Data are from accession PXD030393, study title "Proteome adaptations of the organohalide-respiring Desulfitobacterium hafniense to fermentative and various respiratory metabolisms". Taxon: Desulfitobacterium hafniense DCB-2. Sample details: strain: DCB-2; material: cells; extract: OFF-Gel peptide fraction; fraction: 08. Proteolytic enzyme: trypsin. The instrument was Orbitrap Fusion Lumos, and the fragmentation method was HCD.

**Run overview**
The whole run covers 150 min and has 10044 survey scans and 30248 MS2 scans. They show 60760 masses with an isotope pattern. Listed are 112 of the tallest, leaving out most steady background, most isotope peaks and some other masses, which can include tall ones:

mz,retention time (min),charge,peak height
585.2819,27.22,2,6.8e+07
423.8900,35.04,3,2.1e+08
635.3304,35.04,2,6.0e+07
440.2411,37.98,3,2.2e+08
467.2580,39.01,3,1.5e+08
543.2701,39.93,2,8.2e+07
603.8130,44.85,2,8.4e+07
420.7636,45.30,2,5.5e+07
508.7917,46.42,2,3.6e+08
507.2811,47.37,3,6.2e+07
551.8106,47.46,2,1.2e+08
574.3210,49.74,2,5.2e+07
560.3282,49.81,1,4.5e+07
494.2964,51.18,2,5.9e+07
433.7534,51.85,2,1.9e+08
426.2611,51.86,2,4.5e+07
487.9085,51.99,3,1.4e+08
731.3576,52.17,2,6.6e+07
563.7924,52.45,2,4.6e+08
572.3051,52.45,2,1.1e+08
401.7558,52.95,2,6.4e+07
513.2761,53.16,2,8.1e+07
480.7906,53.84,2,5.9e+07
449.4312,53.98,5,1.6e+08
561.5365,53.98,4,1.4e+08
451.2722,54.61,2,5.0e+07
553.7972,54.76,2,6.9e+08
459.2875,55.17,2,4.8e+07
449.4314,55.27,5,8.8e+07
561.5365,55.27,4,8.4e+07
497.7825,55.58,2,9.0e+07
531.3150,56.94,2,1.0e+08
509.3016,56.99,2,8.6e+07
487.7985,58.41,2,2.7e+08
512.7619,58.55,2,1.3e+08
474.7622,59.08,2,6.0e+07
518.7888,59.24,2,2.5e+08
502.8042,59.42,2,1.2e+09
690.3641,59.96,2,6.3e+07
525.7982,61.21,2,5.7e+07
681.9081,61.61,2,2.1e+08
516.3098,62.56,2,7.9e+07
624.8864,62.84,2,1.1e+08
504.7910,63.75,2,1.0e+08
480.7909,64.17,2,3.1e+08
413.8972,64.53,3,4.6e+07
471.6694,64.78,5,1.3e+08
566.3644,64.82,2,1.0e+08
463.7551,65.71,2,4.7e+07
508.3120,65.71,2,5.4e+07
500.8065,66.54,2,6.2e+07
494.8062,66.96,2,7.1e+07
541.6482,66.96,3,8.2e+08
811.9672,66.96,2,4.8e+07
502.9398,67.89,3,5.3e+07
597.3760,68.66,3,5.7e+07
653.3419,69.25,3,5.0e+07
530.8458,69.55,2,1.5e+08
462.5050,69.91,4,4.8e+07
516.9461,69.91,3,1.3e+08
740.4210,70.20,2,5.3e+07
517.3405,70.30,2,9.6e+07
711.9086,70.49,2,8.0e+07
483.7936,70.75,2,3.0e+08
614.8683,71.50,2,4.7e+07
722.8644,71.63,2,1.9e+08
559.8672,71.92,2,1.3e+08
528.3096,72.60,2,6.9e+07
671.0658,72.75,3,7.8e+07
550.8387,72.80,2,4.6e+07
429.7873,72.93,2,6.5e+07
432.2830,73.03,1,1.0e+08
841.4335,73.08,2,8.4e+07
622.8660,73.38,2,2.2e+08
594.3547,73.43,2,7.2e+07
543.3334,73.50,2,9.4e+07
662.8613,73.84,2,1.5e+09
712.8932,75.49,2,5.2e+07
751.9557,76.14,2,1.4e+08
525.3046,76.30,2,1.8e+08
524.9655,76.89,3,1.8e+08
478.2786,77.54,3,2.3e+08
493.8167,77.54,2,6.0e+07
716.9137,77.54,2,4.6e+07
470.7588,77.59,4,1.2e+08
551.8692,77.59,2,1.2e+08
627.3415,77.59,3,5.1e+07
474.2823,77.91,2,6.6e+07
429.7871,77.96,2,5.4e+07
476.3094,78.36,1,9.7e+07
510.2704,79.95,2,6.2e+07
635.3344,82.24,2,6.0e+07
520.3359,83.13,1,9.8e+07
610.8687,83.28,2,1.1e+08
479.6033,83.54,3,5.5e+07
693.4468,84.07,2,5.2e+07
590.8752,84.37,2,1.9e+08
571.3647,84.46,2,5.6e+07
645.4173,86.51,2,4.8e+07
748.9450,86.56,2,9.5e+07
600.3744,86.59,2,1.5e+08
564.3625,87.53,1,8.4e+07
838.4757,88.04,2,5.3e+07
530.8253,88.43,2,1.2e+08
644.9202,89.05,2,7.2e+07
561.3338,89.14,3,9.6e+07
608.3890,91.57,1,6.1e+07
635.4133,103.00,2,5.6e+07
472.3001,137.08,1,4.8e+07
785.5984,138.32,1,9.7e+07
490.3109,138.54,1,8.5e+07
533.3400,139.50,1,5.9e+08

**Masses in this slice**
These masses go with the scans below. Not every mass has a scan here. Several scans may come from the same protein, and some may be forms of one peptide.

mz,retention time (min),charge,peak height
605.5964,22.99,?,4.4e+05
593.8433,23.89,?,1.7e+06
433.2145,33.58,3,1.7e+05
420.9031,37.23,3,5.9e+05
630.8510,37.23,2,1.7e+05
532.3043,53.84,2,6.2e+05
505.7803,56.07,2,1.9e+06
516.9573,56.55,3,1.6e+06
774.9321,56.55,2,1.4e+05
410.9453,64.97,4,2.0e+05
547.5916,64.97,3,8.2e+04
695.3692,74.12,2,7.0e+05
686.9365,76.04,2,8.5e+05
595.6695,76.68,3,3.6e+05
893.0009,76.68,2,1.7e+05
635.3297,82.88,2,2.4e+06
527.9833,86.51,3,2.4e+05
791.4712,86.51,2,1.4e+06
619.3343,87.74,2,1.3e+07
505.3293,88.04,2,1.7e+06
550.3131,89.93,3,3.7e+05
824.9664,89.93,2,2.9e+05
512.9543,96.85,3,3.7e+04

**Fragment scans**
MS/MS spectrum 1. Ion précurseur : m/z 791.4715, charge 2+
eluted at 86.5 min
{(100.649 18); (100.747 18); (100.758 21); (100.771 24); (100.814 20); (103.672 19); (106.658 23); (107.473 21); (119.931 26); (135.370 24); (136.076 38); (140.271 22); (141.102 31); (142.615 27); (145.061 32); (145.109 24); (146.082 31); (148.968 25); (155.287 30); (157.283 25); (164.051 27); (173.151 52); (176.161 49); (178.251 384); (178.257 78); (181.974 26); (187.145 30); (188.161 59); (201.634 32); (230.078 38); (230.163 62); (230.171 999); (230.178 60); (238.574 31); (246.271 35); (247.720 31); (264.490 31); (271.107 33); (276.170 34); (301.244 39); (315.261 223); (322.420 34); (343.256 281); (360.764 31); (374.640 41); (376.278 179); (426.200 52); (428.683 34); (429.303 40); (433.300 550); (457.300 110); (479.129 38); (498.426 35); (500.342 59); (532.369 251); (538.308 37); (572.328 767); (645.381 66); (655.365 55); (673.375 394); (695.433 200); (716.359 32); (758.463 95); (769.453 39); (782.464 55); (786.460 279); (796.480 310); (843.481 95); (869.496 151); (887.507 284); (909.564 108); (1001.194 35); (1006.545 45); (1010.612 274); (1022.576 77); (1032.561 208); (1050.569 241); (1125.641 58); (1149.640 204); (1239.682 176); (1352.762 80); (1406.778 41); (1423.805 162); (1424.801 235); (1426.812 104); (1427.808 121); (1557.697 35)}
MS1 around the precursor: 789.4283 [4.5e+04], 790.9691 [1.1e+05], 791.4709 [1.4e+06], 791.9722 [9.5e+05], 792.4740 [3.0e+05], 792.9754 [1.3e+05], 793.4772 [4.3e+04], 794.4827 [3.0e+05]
Matched peaks: 230.17: whole tag; 572.33: b3; 433.30: y2; 673.38: b4; 796.48: y5; 887.51: b6; 343.26: b1; 786.46: b5; 1010.61: y7; 532.37: y3; 1050.57: b7; 315.26: a1; 1032.56: b7-H2O; 1149.64: b8; 695.43: y4; 376.28: y1; 1239.68: y9; 869.50: b6-H2O; 457.30: b2; 909.56: y6; 758.46: a5; 1022.58: a7; 645.38: a4; 1125.64: y8; 782.46: precursor-H2O^2+; 655.37: b4-H2O; 429.30: a2; 136.08: imm Y; 230.08: internal ND
Candidates, best first:
1. [TMT6plex]-INDTITYVGK[TMT6plex]: 99%

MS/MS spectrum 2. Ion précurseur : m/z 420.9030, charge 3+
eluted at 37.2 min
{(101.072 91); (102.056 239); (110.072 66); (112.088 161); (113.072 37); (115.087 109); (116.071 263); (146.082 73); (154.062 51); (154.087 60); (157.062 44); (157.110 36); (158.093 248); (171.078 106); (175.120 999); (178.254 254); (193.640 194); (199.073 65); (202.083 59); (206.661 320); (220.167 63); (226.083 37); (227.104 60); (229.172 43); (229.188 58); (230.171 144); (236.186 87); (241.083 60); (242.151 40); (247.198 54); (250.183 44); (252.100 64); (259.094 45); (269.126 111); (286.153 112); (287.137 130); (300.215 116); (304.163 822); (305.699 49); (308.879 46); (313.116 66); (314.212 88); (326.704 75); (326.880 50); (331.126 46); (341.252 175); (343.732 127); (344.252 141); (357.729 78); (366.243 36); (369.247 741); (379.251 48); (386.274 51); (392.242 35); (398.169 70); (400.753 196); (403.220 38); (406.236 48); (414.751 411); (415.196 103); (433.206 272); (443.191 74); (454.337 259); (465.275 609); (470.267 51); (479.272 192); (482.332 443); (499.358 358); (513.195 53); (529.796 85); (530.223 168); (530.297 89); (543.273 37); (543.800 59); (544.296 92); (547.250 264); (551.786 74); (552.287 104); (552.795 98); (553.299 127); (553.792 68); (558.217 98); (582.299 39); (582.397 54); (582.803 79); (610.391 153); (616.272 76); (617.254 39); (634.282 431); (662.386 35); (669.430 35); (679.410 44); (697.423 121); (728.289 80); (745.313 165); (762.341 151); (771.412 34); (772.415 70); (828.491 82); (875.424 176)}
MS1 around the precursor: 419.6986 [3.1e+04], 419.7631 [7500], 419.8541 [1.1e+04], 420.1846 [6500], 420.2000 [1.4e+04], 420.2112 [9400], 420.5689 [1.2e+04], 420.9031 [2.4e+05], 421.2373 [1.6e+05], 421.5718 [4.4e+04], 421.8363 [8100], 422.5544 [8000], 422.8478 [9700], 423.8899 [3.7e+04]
Matched peaks: 175.12: y1; 304.16: y2; 482.33: b2-NH3; 634.28: y5; 414.75: b5^2+; 499.36: b2; 433.21: y3; 547.25: y4; 158.09: y1-NH3; 102.06: imm E; 193.64: b1^2+; 479.27: b6^2+; 875.42: y7; 530.22: y4-NH3; 745.31: y6-NH3; 112.09: imm R-NH3; 610.39: b3-NH3; 762.34: y6; 230.17: whole tag; 287.14: y2-NH3; 697.42: b4-NH3; 286.15: y2-H2O; 415.20: y3-H2O; 101.07: imm Q; 314.21: b3^2+; 828.49: b5; 357.73: b4^2+; 616.27: y5-H2O; 313.12: internal SNE-H2O; 241.08: internal EE-H2O; 202.08: internal SN; 470.27: b6-H2O^2+; 386.27: b1; 305.70: b3-NH3^2+; 406.24: b5-NH3^2+; 331.13: internal SNE; 259.09: internal EE; 250.18: b2^2+; 242.15: internal LQ; 617.25: y5-NH3; 157.11: y1-H2O
Candidates, best first:
1. [TMT6plex]-RLQSNEER: 99%

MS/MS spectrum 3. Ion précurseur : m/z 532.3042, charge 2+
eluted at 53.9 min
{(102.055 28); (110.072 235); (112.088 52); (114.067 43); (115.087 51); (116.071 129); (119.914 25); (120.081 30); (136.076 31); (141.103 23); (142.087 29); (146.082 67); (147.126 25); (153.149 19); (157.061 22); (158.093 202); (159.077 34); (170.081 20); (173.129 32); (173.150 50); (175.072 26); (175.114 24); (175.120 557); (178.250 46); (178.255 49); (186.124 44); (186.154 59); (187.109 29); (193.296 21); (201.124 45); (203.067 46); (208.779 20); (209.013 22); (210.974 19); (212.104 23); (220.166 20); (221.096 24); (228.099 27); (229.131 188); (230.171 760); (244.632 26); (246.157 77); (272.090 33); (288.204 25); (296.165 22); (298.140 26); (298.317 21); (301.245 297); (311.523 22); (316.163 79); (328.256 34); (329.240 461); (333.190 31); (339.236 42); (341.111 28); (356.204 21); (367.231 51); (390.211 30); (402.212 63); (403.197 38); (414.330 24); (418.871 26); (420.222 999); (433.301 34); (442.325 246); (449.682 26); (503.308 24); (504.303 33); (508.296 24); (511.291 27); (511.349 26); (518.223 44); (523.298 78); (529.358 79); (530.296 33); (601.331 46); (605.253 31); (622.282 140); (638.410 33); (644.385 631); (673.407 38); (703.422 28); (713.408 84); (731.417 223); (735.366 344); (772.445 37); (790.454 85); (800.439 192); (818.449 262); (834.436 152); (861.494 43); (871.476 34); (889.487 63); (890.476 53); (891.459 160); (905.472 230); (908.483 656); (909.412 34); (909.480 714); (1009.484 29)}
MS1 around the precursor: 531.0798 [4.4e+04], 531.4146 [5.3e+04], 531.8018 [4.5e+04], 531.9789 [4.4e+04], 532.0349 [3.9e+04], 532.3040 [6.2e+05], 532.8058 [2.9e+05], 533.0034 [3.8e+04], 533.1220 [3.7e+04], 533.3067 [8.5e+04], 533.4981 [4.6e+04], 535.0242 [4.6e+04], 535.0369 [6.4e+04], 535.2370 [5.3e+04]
Matched peaks: 420.22: y4; 230.17: whole tag; 644.39: b4; 175.12: y1; 329.24: b1; 735.37: y7; 301.25: a1; 818.45: b6; 442.33: b2; 731.42: b5; 158.09: y1-NH3; 800.44: b6-H2O; 229.13: y2-NH3; 622.28: y6; 790.45: a6; 713.41: b5-H2O; 529.36: b3; 316.16: y3-NH3; 523.30: precursor-H2O^2+; 246.16: y2; 402.21: y4-H2O; 889.49: b7; 112.09: imm R-NH3; 203.07: internal SD; 201.12: internal IS; 518.22: y5-NH3; 861.49: a7; 403.20: y4-NH3; 159.08: internal SA; 871.48: b7-H2O; 173.13: internal IS-CO; 605.25: y6-NH3; 333.19: y3; 703.42: a5; 175.07: internal SS; 511.35: b3-H2O; 414.33: a2; 157.06: internal SS-H2O
Candidates, best first:
1. [TMT6plex]-VISDSSAR: 99%

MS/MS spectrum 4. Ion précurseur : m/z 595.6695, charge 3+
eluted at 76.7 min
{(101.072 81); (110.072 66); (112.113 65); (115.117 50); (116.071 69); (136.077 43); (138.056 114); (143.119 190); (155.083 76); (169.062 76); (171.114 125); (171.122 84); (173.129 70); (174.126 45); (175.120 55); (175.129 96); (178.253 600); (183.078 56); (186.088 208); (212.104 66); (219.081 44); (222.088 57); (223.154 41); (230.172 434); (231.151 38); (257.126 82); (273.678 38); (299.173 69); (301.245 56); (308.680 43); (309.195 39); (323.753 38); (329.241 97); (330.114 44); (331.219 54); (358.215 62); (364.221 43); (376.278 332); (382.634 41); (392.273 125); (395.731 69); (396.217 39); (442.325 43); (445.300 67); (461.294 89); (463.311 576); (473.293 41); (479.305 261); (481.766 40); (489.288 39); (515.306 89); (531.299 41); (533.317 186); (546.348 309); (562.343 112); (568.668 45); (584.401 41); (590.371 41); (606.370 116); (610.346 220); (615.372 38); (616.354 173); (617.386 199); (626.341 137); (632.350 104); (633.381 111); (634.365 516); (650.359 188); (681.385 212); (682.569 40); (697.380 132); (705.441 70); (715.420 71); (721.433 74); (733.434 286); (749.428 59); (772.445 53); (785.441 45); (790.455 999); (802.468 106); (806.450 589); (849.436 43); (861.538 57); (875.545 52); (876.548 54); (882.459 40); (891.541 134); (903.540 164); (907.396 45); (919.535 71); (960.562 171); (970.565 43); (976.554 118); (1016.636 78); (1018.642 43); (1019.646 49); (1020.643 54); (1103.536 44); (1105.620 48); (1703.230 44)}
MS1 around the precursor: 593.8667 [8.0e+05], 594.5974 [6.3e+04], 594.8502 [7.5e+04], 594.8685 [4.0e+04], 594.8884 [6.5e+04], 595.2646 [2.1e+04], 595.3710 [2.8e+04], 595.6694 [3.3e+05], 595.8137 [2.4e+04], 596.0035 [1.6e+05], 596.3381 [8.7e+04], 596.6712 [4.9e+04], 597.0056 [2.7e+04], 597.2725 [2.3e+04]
Matched peaks: 790.46: b6; 463.31: y2; 634.37: b4; 230.17: whole tag; 376.28: y1; 733.43: b5; 533.32: b3; 616.35: b4-H2O; 960.56: b8; 903.54: b7; 626.34: y3; 697.38: y4; 606.37: a4; 515.31: b3-H2O; 257.13: internal GQA; 101.07: imm Q; 715.42: b5-H2O; 705.44: a5; 299.17: internal LGQ; 445.30: y2-H2O; 331.22: b1; 876.55: a7 13C; 772.45: b6-H2O; 875.55: a7; 223.15: y2-H2O^2+; 882.46: y6
Candidates, best first:
1. [TMT6plex]-TTTTVGLGQAM[Dioxidation]SK[TMT6plex]: 90%

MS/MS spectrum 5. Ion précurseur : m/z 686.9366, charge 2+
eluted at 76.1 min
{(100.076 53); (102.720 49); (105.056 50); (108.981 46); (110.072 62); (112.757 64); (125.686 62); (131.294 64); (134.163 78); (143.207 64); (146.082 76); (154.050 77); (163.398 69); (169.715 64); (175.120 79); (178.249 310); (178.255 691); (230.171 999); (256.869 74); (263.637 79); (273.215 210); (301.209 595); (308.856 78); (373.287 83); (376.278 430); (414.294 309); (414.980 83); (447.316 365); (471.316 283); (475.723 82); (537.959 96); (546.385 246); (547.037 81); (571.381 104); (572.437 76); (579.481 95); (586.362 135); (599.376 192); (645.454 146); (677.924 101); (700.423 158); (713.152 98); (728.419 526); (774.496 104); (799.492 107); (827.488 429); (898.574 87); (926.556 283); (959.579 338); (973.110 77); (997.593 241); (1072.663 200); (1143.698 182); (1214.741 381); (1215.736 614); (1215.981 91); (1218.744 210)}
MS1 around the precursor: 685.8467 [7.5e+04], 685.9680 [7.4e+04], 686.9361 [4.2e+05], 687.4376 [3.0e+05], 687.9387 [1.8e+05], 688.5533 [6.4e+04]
Matched peaks: 230.17: whole tag; 301.21: b1; 728.42: b5; 376.28: y1; 827.49: b6; 447.32: y2; 959.58: y7; 414.29: b2; 926.56: b7; 471.32: b3; 546.39: y3; 997.59: b8; 273.22: a1; 1072.66: y8; 599.38: b4; 700.42: a5; 645.45: y4; 799.49: a6; 571.38: a4; 774.50: y5; 677.92: precursor-H2O^2+
Candidates, best first:
1. [TMT6plex]-ALGQEVVAK[TMT6plex]: 99%

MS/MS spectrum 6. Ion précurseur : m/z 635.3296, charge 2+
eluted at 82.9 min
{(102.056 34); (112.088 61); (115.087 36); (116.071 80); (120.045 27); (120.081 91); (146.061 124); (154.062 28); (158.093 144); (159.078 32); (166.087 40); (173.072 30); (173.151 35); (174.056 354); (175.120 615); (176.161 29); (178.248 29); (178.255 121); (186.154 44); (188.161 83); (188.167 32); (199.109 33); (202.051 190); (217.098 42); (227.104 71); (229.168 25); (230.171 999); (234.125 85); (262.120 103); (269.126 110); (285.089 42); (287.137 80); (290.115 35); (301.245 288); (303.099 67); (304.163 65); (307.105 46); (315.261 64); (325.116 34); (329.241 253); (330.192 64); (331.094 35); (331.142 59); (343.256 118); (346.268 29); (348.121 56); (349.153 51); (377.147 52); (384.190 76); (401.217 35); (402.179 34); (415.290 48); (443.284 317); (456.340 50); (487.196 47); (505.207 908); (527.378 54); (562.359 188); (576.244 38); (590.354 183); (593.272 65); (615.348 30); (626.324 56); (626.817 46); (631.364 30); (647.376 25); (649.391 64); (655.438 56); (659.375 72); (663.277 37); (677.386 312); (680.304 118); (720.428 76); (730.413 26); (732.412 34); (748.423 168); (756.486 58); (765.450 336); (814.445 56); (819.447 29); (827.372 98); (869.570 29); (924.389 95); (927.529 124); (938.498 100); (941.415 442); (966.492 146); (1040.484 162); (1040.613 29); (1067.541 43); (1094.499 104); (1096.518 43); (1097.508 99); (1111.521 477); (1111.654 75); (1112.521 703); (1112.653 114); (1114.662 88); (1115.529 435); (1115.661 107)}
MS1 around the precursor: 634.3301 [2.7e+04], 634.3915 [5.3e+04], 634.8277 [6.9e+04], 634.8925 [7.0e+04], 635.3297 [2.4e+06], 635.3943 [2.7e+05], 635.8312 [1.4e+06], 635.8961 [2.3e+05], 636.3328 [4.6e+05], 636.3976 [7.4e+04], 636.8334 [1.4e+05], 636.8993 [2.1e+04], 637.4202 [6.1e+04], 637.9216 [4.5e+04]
Matched peaks: 230.17: whole tag; 505.21: y3-NH3; 175.12: y1; 941.42: y7; 443.28: b2; 677.39: b4; 301.25: a1; 329.24: b1; 562.36: a3; 590.35: b3; 748.42: b5; 966.49: b6; 158.09: y1-NH3; 680.30: y5; 938.50: a6; 827.37: y6; 924.39: y7-NH3; 120.08: imm F; 287.14: y2-NH3; 720.43: a5; 659.38: b4-H2O; 593.27: y4; 304.16: y2; 649.39: a4; 112.09: imm R-NH3; 331.14: internal NFS-H2O; 626.32: precursor-H2O^2+; 377.15: internal SAW[Dioxidation]; 349.15: internal NFS; 415.29: a2; 626.82: precursor-NH3^2+; 576.24: y4-NH3; 663.28: y5-NH3; 102.06: imm E; 730.41: b5-H2O
Candidates, best first:
1. [TMT6plex]-VNFSAW[Dioxidation]ER: 90%

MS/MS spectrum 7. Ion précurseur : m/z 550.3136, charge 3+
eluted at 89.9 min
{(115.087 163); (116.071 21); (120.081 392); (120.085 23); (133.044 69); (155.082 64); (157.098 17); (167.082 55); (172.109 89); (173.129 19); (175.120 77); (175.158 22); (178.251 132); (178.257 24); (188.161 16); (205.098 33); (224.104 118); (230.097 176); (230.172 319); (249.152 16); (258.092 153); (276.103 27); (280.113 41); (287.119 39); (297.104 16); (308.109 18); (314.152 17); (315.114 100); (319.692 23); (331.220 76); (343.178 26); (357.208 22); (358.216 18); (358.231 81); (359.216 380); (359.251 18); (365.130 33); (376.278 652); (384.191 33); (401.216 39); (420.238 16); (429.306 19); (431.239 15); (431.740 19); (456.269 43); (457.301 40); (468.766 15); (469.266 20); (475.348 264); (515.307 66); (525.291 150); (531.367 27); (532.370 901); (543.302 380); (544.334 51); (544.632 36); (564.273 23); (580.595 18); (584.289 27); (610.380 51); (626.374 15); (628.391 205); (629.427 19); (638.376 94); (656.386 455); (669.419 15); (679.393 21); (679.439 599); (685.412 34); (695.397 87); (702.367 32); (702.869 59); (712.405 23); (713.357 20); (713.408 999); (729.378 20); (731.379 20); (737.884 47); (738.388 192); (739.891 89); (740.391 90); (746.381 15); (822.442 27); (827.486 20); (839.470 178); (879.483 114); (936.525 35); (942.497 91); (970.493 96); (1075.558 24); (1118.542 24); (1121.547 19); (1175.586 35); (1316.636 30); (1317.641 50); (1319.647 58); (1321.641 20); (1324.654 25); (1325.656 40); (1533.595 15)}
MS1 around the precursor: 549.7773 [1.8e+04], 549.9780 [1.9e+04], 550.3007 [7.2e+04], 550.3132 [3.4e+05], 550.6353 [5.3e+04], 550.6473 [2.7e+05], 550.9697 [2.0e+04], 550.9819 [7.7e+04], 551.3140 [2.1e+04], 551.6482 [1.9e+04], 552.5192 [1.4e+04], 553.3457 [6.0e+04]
Matched peaks: 713.41: b5; 532.37: y3; 376.28: y1; 679.44: y4; 656.39: b4; 120.08: imm F; 543.30: b3; 359.22: b1; 230.17: whole tag; 475.35: y2; 628.39: a4; 839.47: y5; 230.10: internal PC[Carbamidomethyl]-CO; 258.09: internal PC[Carbamidomethyl]; 525.29: b3-H2O; 315.11: internal GPC[Carbamidomethyl]; 970.49: b7; 638.38: b4-H2O; 942.50: a7; 695.40: b5-H2O; 331.22: a1; 133.04: imm C(cam); 515.31: a3; 155.08: internal GP; 456.27: b2; 280.11: internal C[Carbamidomethyl]F-CO; 544.63: precursor-NH3^3+; 936.53: y6; 685.41: a5; 365.13: internal C[Carbamidomethyl]FG; 205.10: internal FG; 822.44: y5-NH3; 359.25: y1-NH3; 308.11: internal C[Carbamidomethyl]F; 157.10: internal GV; 420.24: y5^2+; 468.77: y6^2+
Candidates, best first:
1. [TMT6plex]-EPSLGPC[Carbamidomethyl]FGVK[TMT6plex]: 99%

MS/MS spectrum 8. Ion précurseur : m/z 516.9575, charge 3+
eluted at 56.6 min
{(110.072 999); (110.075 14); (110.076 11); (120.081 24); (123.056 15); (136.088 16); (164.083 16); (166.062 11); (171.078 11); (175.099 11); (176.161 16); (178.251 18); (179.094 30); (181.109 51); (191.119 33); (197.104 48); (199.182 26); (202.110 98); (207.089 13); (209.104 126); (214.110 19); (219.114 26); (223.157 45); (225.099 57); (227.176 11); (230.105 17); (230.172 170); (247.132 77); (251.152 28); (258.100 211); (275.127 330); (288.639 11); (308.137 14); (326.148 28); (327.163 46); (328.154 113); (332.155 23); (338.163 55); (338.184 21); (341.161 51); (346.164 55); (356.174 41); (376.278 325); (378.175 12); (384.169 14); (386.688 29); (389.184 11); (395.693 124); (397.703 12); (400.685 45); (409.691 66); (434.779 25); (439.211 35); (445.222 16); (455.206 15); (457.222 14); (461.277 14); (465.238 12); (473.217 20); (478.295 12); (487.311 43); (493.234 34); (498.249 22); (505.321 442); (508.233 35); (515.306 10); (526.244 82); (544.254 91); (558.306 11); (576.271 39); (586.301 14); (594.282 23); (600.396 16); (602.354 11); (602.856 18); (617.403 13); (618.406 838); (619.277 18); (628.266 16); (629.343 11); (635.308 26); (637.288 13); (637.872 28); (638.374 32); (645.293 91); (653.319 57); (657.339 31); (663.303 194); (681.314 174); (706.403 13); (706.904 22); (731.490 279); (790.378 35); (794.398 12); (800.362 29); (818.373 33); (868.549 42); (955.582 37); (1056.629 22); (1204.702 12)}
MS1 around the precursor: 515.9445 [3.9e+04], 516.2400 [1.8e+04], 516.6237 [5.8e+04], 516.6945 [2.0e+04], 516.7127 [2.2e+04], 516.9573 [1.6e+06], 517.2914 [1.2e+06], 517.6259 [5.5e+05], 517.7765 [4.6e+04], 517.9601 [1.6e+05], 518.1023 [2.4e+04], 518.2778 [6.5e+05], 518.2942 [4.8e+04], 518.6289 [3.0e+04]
Matched peaks: 110.07: imm H; 618.41: y3; 505.32: y2; 275.13: b2; 376.28: y1; 731.49: y4; 663.30: b6-H2O; 681.31: b6; 230.17: whole tag; 209.10: internal HA; 328.15: b3-H2O; 247.13: a2; 409.69: b7^2+; 225.10: internal SH; 653.32: a6; 346.16: b3; 181.11: internal HA-CO; 341.16: b6^2+; 197.10: internal SH-CO; 400.69: b7-H2O^2+; 223.16: internal HI-CO; 487.31: y2-H2O; 868.55: y5; 356.17: internal HAF; 576.27: b5-H2O; 955.58: y6; 790.38: a7; 493.23: b4; 818.37: b7; 191.12: internal AF-CO; 638.37: y9^2+ 13C; 800.36: b7-H2O; 326.15: internal TSH; 637.87: y9^2+; 251.15: internal HI; 219.11: internal AF; 199.18: internal IL-CO; 434.78: y5^2+; 120.08: imm F; 332.16: b6-H2O^2+; 594.28: b5; 706.90: y10^2+ 13C; 1056.63: y7; 338.18: internal SHI; 473.22: internal FTSH; 600.40: y3-H2O; 308.14: internal TSH-H2O; 457.22: internal HAFT; 706.40: y10^2+; 207.09: internal SH-H2O; 465.24: a4; 478.30: y6^2+; 288.64: b5-H2O^2+; 602.35: y8^2+; 227.18: internal IL
Candidates, best first:
1. HHAFTSHILEK[TMT6plex]: 99%

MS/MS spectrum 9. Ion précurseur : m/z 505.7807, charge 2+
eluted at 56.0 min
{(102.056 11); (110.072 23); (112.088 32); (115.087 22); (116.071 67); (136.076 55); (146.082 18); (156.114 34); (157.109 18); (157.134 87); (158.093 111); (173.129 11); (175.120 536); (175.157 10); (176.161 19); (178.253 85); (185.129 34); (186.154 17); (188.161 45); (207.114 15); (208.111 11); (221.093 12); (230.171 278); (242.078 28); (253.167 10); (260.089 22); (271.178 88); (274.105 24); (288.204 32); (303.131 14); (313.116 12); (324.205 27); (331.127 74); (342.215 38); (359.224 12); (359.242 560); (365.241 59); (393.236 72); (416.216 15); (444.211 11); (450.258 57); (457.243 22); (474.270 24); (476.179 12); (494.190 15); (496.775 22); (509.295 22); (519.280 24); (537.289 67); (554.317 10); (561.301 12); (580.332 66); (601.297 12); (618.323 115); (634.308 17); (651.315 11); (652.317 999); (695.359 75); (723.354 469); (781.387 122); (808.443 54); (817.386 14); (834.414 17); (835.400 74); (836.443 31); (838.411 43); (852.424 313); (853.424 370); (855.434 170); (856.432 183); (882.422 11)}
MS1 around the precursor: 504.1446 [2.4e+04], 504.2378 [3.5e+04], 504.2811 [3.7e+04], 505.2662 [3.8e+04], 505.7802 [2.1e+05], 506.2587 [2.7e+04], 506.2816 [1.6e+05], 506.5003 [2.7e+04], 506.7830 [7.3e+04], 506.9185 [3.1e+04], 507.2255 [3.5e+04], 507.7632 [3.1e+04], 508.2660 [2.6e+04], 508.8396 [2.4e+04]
Matched peaks: 652.32: b4; 359.24: y3; 175.12: y1; 723.35: b5; 230.17: whole tag; 618.32: y6; 158.09: y1-NH3; 271.18: y2-NH3; 157.13: internal AI-CO; 695.36: a5; 331.13: internal GSDA; 393.24: b1; 537.29: b3; 365.24: a1; 450.26: b2; 136.08: imm Y; 808.44: a6; 342.22: y3-NH3; 185.13: internal AI; 288.20: y2; 112.09: imm R-NH3; 836.44: b6; 242.08: internal GSD-H2O; 519.28: b3-H2O; 474.27: y4; 274.11: internal SDA; 496.78: precursor-H2O^2+; 509.30: a3; 457.24: y4-NH3; 260.09: internal GSD; 157.11: y1-H2O; 634.31: b4-H2O; 561.30: y5; 601.30: y6-NH3
Candidates, best first:
1. [TMT6plex]-YGSDAIR: 99%

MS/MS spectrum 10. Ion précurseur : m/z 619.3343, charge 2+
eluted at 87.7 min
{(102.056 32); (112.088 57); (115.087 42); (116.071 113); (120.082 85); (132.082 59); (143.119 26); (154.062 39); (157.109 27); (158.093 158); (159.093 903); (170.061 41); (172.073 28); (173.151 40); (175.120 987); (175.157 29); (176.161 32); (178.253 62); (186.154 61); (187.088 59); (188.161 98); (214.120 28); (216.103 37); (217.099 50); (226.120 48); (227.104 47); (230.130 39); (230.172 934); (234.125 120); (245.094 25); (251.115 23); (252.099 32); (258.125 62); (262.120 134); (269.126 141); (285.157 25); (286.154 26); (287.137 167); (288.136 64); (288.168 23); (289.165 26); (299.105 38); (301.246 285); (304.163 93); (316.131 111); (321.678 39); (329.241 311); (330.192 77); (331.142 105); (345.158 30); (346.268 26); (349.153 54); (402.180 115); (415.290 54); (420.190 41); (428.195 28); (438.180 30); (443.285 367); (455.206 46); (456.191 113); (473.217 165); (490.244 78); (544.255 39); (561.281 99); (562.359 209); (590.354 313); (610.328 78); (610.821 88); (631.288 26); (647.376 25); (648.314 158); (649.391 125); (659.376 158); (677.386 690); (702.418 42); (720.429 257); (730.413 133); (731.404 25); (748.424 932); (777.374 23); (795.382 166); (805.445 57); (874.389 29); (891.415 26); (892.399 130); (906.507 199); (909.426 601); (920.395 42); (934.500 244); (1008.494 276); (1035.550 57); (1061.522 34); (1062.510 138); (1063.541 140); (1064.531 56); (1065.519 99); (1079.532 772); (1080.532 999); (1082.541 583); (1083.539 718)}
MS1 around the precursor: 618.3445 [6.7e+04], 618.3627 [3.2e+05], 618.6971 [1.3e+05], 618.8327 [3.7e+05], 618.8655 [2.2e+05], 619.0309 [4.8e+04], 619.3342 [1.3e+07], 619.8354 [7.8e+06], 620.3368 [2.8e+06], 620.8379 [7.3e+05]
Against scan 6, the neutral mass is about 31.99 Da lighter. Shared peaks include scan 6's b1, b2, b3, b4, b5, y1 and y2. Shifted by that mass: scan 6's b6 to 934.50, y4 to 561.28, y5 to 648.31, y6 to 795.38, y7 to 909.43.
Matched peaks: 175.12: y1; 230.17: whole tag; 748.42: b5; 159.09: imm W; 677.39: b4; 909.43: y7; 443.29: b2; 590.35: b3; 329.24: b1; 301.25: a1; 720.43: a5; 934.50: b6; 562.36: a3; 906.51: a6; 287.14: y2-NH3; 795.38: y6; 473.22: y3-NH3; 659.38: b4-H2O; 158.09: y1-NH3; 648.31: y5; 1063.54: b7; 262.12: internal NF; 730.41: b5-H2O; 892.40: y7-NH3; 649.39: a4; 234.13: internal NF-CO; 316.13: internal WE; 331.14: internal NFS-H2O; 561.28: y4; 304.16: y2; 610.82: precursor-NH3^2+; 120.08: imm F; 490.24: y3; 610.33: precursor-H2O^2+; 288.14: internal WE-CO; 258.13: internal AW; 1035.55: a7; 112.09: imm R-NH3; 415.29: a2; 349.15: internal NFS; 420.19: internal NFSA; 544.26: y4-NH3; 230.13: internal AW-CO; 102.06: imm E; 345.16: internal SAW; 157.11: y1-H2O; 286.15: y2-H2O; 631.29: y5-NH3; 891.42: y7-H2O; 731.40: b5-NH3; 777.37: y6-H2O
Candidates, best first:
1. [TMT6plex]-VNFSAWER: 99%

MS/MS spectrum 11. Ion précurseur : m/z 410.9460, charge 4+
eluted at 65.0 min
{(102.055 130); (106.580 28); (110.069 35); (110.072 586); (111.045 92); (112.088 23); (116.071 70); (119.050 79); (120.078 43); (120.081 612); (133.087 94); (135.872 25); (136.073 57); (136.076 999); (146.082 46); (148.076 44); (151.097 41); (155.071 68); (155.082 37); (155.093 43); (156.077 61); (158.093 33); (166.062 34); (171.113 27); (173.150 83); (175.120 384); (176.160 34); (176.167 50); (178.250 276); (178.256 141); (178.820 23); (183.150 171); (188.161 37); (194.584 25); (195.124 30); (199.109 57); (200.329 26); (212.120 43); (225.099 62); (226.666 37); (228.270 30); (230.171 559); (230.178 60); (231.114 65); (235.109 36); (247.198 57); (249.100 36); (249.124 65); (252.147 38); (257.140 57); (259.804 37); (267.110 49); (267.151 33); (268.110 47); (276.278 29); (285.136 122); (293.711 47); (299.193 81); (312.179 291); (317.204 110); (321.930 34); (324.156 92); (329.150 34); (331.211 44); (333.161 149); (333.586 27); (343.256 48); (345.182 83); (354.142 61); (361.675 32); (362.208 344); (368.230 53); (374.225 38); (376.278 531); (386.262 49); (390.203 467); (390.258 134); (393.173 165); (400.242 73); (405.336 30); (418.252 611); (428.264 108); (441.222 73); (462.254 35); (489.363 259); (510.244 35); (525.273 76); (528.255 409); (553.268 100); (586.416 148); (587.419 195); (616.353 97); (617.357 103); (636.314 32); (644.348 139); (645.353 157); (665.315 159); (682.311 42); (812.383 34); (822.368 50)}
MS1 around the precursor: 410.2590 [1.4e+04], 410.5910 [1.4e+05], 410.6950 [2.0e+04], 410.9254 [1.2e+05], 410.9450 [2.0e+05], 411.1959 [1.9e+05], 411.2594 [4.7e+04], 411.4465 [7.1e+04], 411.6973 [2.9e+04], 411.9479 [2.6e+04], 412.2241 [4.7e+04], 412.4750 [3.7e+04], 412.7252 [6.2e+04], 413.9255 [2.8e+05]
Matched peaks: 136.08: imm Y; 120.08: imm F; 110.07: imm H; 230.17: whole tag; 390.20: b1; 528.26: y4; 175.12: y1; 362.21: a1; 312.18: y2; 665.32: y5; 333.16: y5^2+; 102.06: imm E; 285.14: internal FH; 553.27: b2; 324.16: y5-H2O^2+; 525.27: a2; 441.22: y3; 225.10: internal HS; 354.14: internal HSE; 257.14: internal FH-CO; 267.11: internal EH; 682.31: b3; 249.10: internal EH-H2O; 510.24: y4-H2O; 812.38: y6; 158.09: y1-NH3; 112.09: imm R-NH3
Candidates, best first:
1. [TMT6plex]-C[Carbamidomethyl]YEFFHSEHR: 99%

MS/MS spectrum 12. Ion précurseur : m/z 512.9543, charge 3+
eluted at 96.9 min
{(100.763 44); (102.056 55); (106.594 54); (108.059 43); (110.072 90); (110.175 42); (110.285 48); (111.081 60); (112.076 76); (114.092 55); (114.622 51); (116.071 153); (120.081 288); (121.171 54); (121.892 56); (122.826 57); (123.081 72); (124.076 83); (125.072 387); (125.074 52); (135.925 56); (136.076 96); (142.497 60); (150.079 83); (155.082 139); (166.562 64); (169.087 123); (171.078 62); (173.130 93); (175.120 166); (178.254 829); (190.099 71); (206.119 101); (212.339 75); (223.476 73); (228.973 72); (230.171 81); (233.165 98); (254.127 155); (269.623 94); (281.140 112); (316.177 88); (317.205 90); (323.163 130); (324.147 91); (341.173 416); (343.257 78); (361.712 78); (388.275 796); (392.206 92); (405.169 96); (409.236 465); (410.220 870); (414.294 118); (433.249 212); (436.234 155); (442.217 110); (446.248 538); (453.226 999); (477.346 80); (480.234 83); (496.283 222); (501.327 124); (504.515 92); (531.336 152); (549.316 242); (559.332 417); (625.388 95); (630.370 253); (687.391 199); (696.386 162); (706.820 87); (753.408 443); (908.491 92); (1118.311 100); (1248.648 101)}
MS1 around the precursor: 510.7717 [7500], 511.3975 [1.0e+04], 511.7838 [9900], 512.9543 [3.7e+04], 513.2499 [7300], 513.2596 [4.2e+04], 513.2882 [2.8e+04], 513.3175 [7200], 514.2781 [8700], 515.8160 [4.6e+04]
Matched peaks: 446.25: b2; 753.41: y6; 559.33: b3; 120.08: imm F; 630.37: b4; 549.32: y4; 687.39: b5; 175.12: y1; 696.39: y5; 436.23: y3; 531.34: a3; 317.21: b1; 230.17: whole tag; 102.06: imm E
Candidates, best first:
1. [TMT6plex]-SEIAGPGFINFR: 99%

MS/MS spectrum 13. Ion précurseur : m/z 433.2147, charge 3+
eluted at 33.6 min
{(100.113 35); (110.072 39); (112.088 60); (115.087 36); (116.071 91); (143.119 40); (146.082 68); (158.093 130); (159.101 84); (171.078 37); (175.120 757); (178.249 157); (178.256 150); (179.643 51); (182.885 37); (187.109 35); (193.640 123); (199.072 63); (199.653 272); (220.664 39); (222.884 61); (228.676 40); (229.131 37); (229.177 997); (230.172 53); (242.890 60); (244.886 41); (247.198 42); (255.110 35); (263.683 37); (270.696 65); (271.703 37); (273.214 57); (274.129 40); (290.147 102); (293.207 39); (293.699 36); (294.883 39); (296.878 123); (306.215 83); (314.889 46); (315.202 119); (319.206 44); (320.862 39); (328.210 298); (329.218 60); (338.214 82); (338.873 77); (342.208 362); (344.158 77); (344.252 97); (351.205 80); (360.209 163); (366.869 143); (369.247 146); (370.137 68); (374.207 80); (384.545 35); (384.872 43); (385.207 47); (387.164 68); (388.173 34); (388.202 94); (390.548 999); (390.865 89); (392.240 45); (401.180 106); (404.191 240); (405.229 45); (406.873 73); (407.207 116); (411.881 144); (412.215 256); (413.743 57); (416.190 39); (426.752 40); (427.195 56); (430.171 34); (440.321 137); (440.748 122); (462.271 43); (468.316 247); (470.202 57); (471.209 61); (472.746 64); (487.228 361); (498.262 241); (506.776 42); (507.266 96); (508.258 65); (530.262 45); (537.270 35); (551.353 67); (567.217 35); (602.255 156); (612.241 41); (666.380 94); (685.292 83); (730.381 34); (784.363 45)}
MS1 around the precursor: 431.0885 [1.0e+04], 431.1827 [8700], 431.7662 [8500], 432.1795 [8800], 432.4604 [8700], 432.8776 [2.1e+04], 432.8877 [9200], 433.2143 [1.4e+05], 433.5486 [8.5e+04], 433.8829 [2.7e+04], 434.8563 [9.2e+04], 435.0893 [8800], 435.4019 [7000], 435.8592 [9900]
Matched peaks: 175.12: y1; 487.23: y4-CH4SO; 468.32: b2-NH3; 404.19: y3; 602.26: y5-CH4SO; 411.88: precursor-CH4SO^3+; 158.09: y1-NH3; 193.64: b1^2+; 290.15: y2; 374.21: b4^2+; 387.16: y3-NH3; 112.09: imm R-NH3; 230.17: whole tag; 730.38: b4-NH3
Candidates, best first:
1. [TMT6plex]-RVM[Oxidation]DM[Oxidation]NDR: 98%

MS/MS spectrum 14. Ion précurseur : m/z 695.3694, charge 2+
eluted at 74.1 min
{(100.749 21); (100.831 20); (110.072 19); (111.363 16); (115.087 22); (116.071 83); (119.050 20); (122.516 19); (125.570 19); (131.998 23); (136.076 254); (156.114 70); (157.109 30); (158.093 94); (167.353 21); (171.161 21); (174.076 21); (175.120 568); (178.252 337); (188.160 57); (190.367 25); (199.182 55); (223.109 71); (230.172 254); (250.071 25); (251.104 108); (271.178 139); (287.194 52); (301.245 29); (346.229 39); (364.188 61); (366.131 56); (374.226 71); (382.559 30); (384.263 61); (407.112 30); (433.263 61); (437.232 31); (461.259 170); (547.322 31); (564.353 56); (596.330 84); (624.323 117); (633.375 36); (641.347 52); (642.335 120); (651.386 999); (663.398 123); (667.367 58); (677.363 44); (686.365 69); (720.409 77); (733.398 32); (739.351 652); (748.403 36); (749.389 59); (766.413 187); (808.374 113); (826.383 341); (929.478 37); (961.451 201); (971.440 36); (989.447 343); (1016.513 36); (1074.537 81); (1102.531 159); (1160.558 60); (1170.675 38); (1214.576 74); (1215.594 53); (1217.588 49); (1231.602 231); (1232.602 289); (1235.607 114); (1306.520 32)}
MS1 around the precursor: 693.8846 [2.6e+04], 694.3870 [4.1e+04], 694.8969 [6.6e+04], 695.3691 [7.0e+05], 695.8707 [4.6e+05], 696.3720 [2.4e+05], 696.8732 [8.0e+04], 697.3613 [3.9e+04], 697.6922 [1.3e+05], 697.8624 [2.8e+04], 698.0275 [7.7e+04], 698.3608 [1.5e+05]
Matched peaks: 651.39: y5; 739.35: b5; 175.12: y1; 989.45: b7; 826.38: b6; 230.17: whole tag; 136.08: imm Y; 961.45: a7; 766.41: y6; 461.26: b3; 1102.53: b8; 271.18: y2-NH3; 624.32: b4; 808.37: b6-H2O; 251.10: internal SY; 158.09: y1-NH3; 596.33: a4; 1074.54: a8; 223.11: internal SY-CO; 374.23: b2; 686.37: precursor-H2O^2+; 384.26: y3-NH3; 364.19: internal SYL; 433.26: a3; 749.39: y6-NH3; 564.35: y4; 366.13: internal SYN[Deamidated]; 287.19: b1; 346.23: a2; 929.48: y7; 971.44: b7-H2O; 748.40: y6-H2O; 633.38: y5-H2O; 1016.51: y8; 547.32: y4-NH3; 157.11: y1-H2O
Candidates, best first:
1. [TMT6plex]-GSSYN[Deamidated]SYLIR: 99%

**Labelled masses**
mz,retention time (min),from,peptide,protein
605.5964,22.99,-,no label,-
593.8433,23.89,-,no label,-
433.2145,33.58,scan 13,[TMT6plex]-RVM[Oxidation]DM[Oxidation]NDR,fhs1
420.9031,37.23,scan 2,[TMT6plex]-RLQSNEER,argS
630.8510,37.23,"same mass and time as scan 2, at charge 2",[TMT6plex]-RLQSNEER,argS
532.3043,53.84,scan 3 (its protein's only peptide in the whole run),[TMT6plex]-VISDSSAR,Cobyrinic acid ac-diamide synthase (B8FX99) (rests on one peptide)
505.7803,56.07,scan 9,[TMT6plex]-YGSDAIR,metG
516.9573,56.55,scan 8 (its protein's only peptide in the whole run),HHAFTSHILEK[TMT6plex],rpmI (rests on one peptide)
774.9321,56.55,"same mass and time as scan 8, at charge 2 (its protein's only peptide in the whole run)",HHAFTSHILEK[TMT6plex],rpmI (rests on one peptide)
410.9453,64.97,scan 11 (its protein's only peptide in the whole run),[TMT6plex]-C[Carbamidomethyl]YEFFHSEHR,Molydopterin dinucleotide-binding region (B8FQQ5) (rests on one peptide)
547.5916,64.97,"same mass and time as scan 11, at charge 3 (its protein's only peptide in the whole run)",[TMT6plex]-C[Carbamidomethyl]YEFFHSEHR,Molydopterin dinucleotide-binding region (B8FQQ5) (rests on one peptide)
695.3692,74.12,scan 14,[TMT6plex]-GSSYN[Deamidated]SYLIR,Beta-lactamase domain protein (B8G130)
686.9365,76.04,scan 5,[TMT6plex]-ALGQEVVAK[TMT6plex],metG
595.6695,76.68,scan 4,[TMT6plex]-TTTTVGLGQAM[Dioxidation]SK[TMT6plex],fhs1
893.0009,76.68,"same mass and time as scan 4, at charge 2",[TMT6plex]-TTTTVGLGQAM[Dioxidation]SK[TMT6plex],fhs1
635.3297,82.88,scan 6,[TMT6plex]-VNFSAW[Dioxidation]ER,fhs1
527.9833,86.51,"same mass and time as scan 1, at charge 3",[TMT6plex]-INDTITYVGK[TMT6plex],Beta-lactamase domain protein (B8G130)
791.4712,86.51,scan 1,[TMT6plex]-INDTITYVGK[TMT6plex],Beta-lactamase domain protein (B8G130)
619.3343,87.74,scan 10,[TMT6plex]-VNFSAWER,fhs1
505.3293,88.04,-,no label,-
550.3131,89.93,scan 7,[TMT6plex]-EPSLGPC[Carbamidomethyl]FGVK[TMT6plex],fhs1
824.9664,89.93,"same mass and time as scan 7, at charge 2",[TMT6plex]-EPSLGPC[Carbamidomethyl]FGVK[TMT6plex],fhs1
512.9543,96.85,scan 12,[TMT6plex]-SEIAGPGFINFR,argS

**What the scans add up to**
- Scans 1 and 14: 2 peptides of Beta-lactamase domain protein (Dhaf_1187, B8G130). These scans cover residues 5-14 and 32-41 of its 396 residues.
- Scans 2 and 12: 2 peptides of Arginine--tRNA ligase (argS, B8FZ89). These scans cover residues 86-97 and 472-479 of its 561 residues.
- Scans 4, 6, 7, 10 and 13: 4 peptides of Formate--tetrahydrofolate ligase 1 (fhs1, Q251P8). These scans cover residues 40-47, 72-84, 95-105 and 165-172 of its 556 residues.
- Scans 5 and 9: 2 peptides of Methionine--tRNA ligase (metG, B8FY31). These scans cover residues 313-319 and 385-393 of its 647 residues.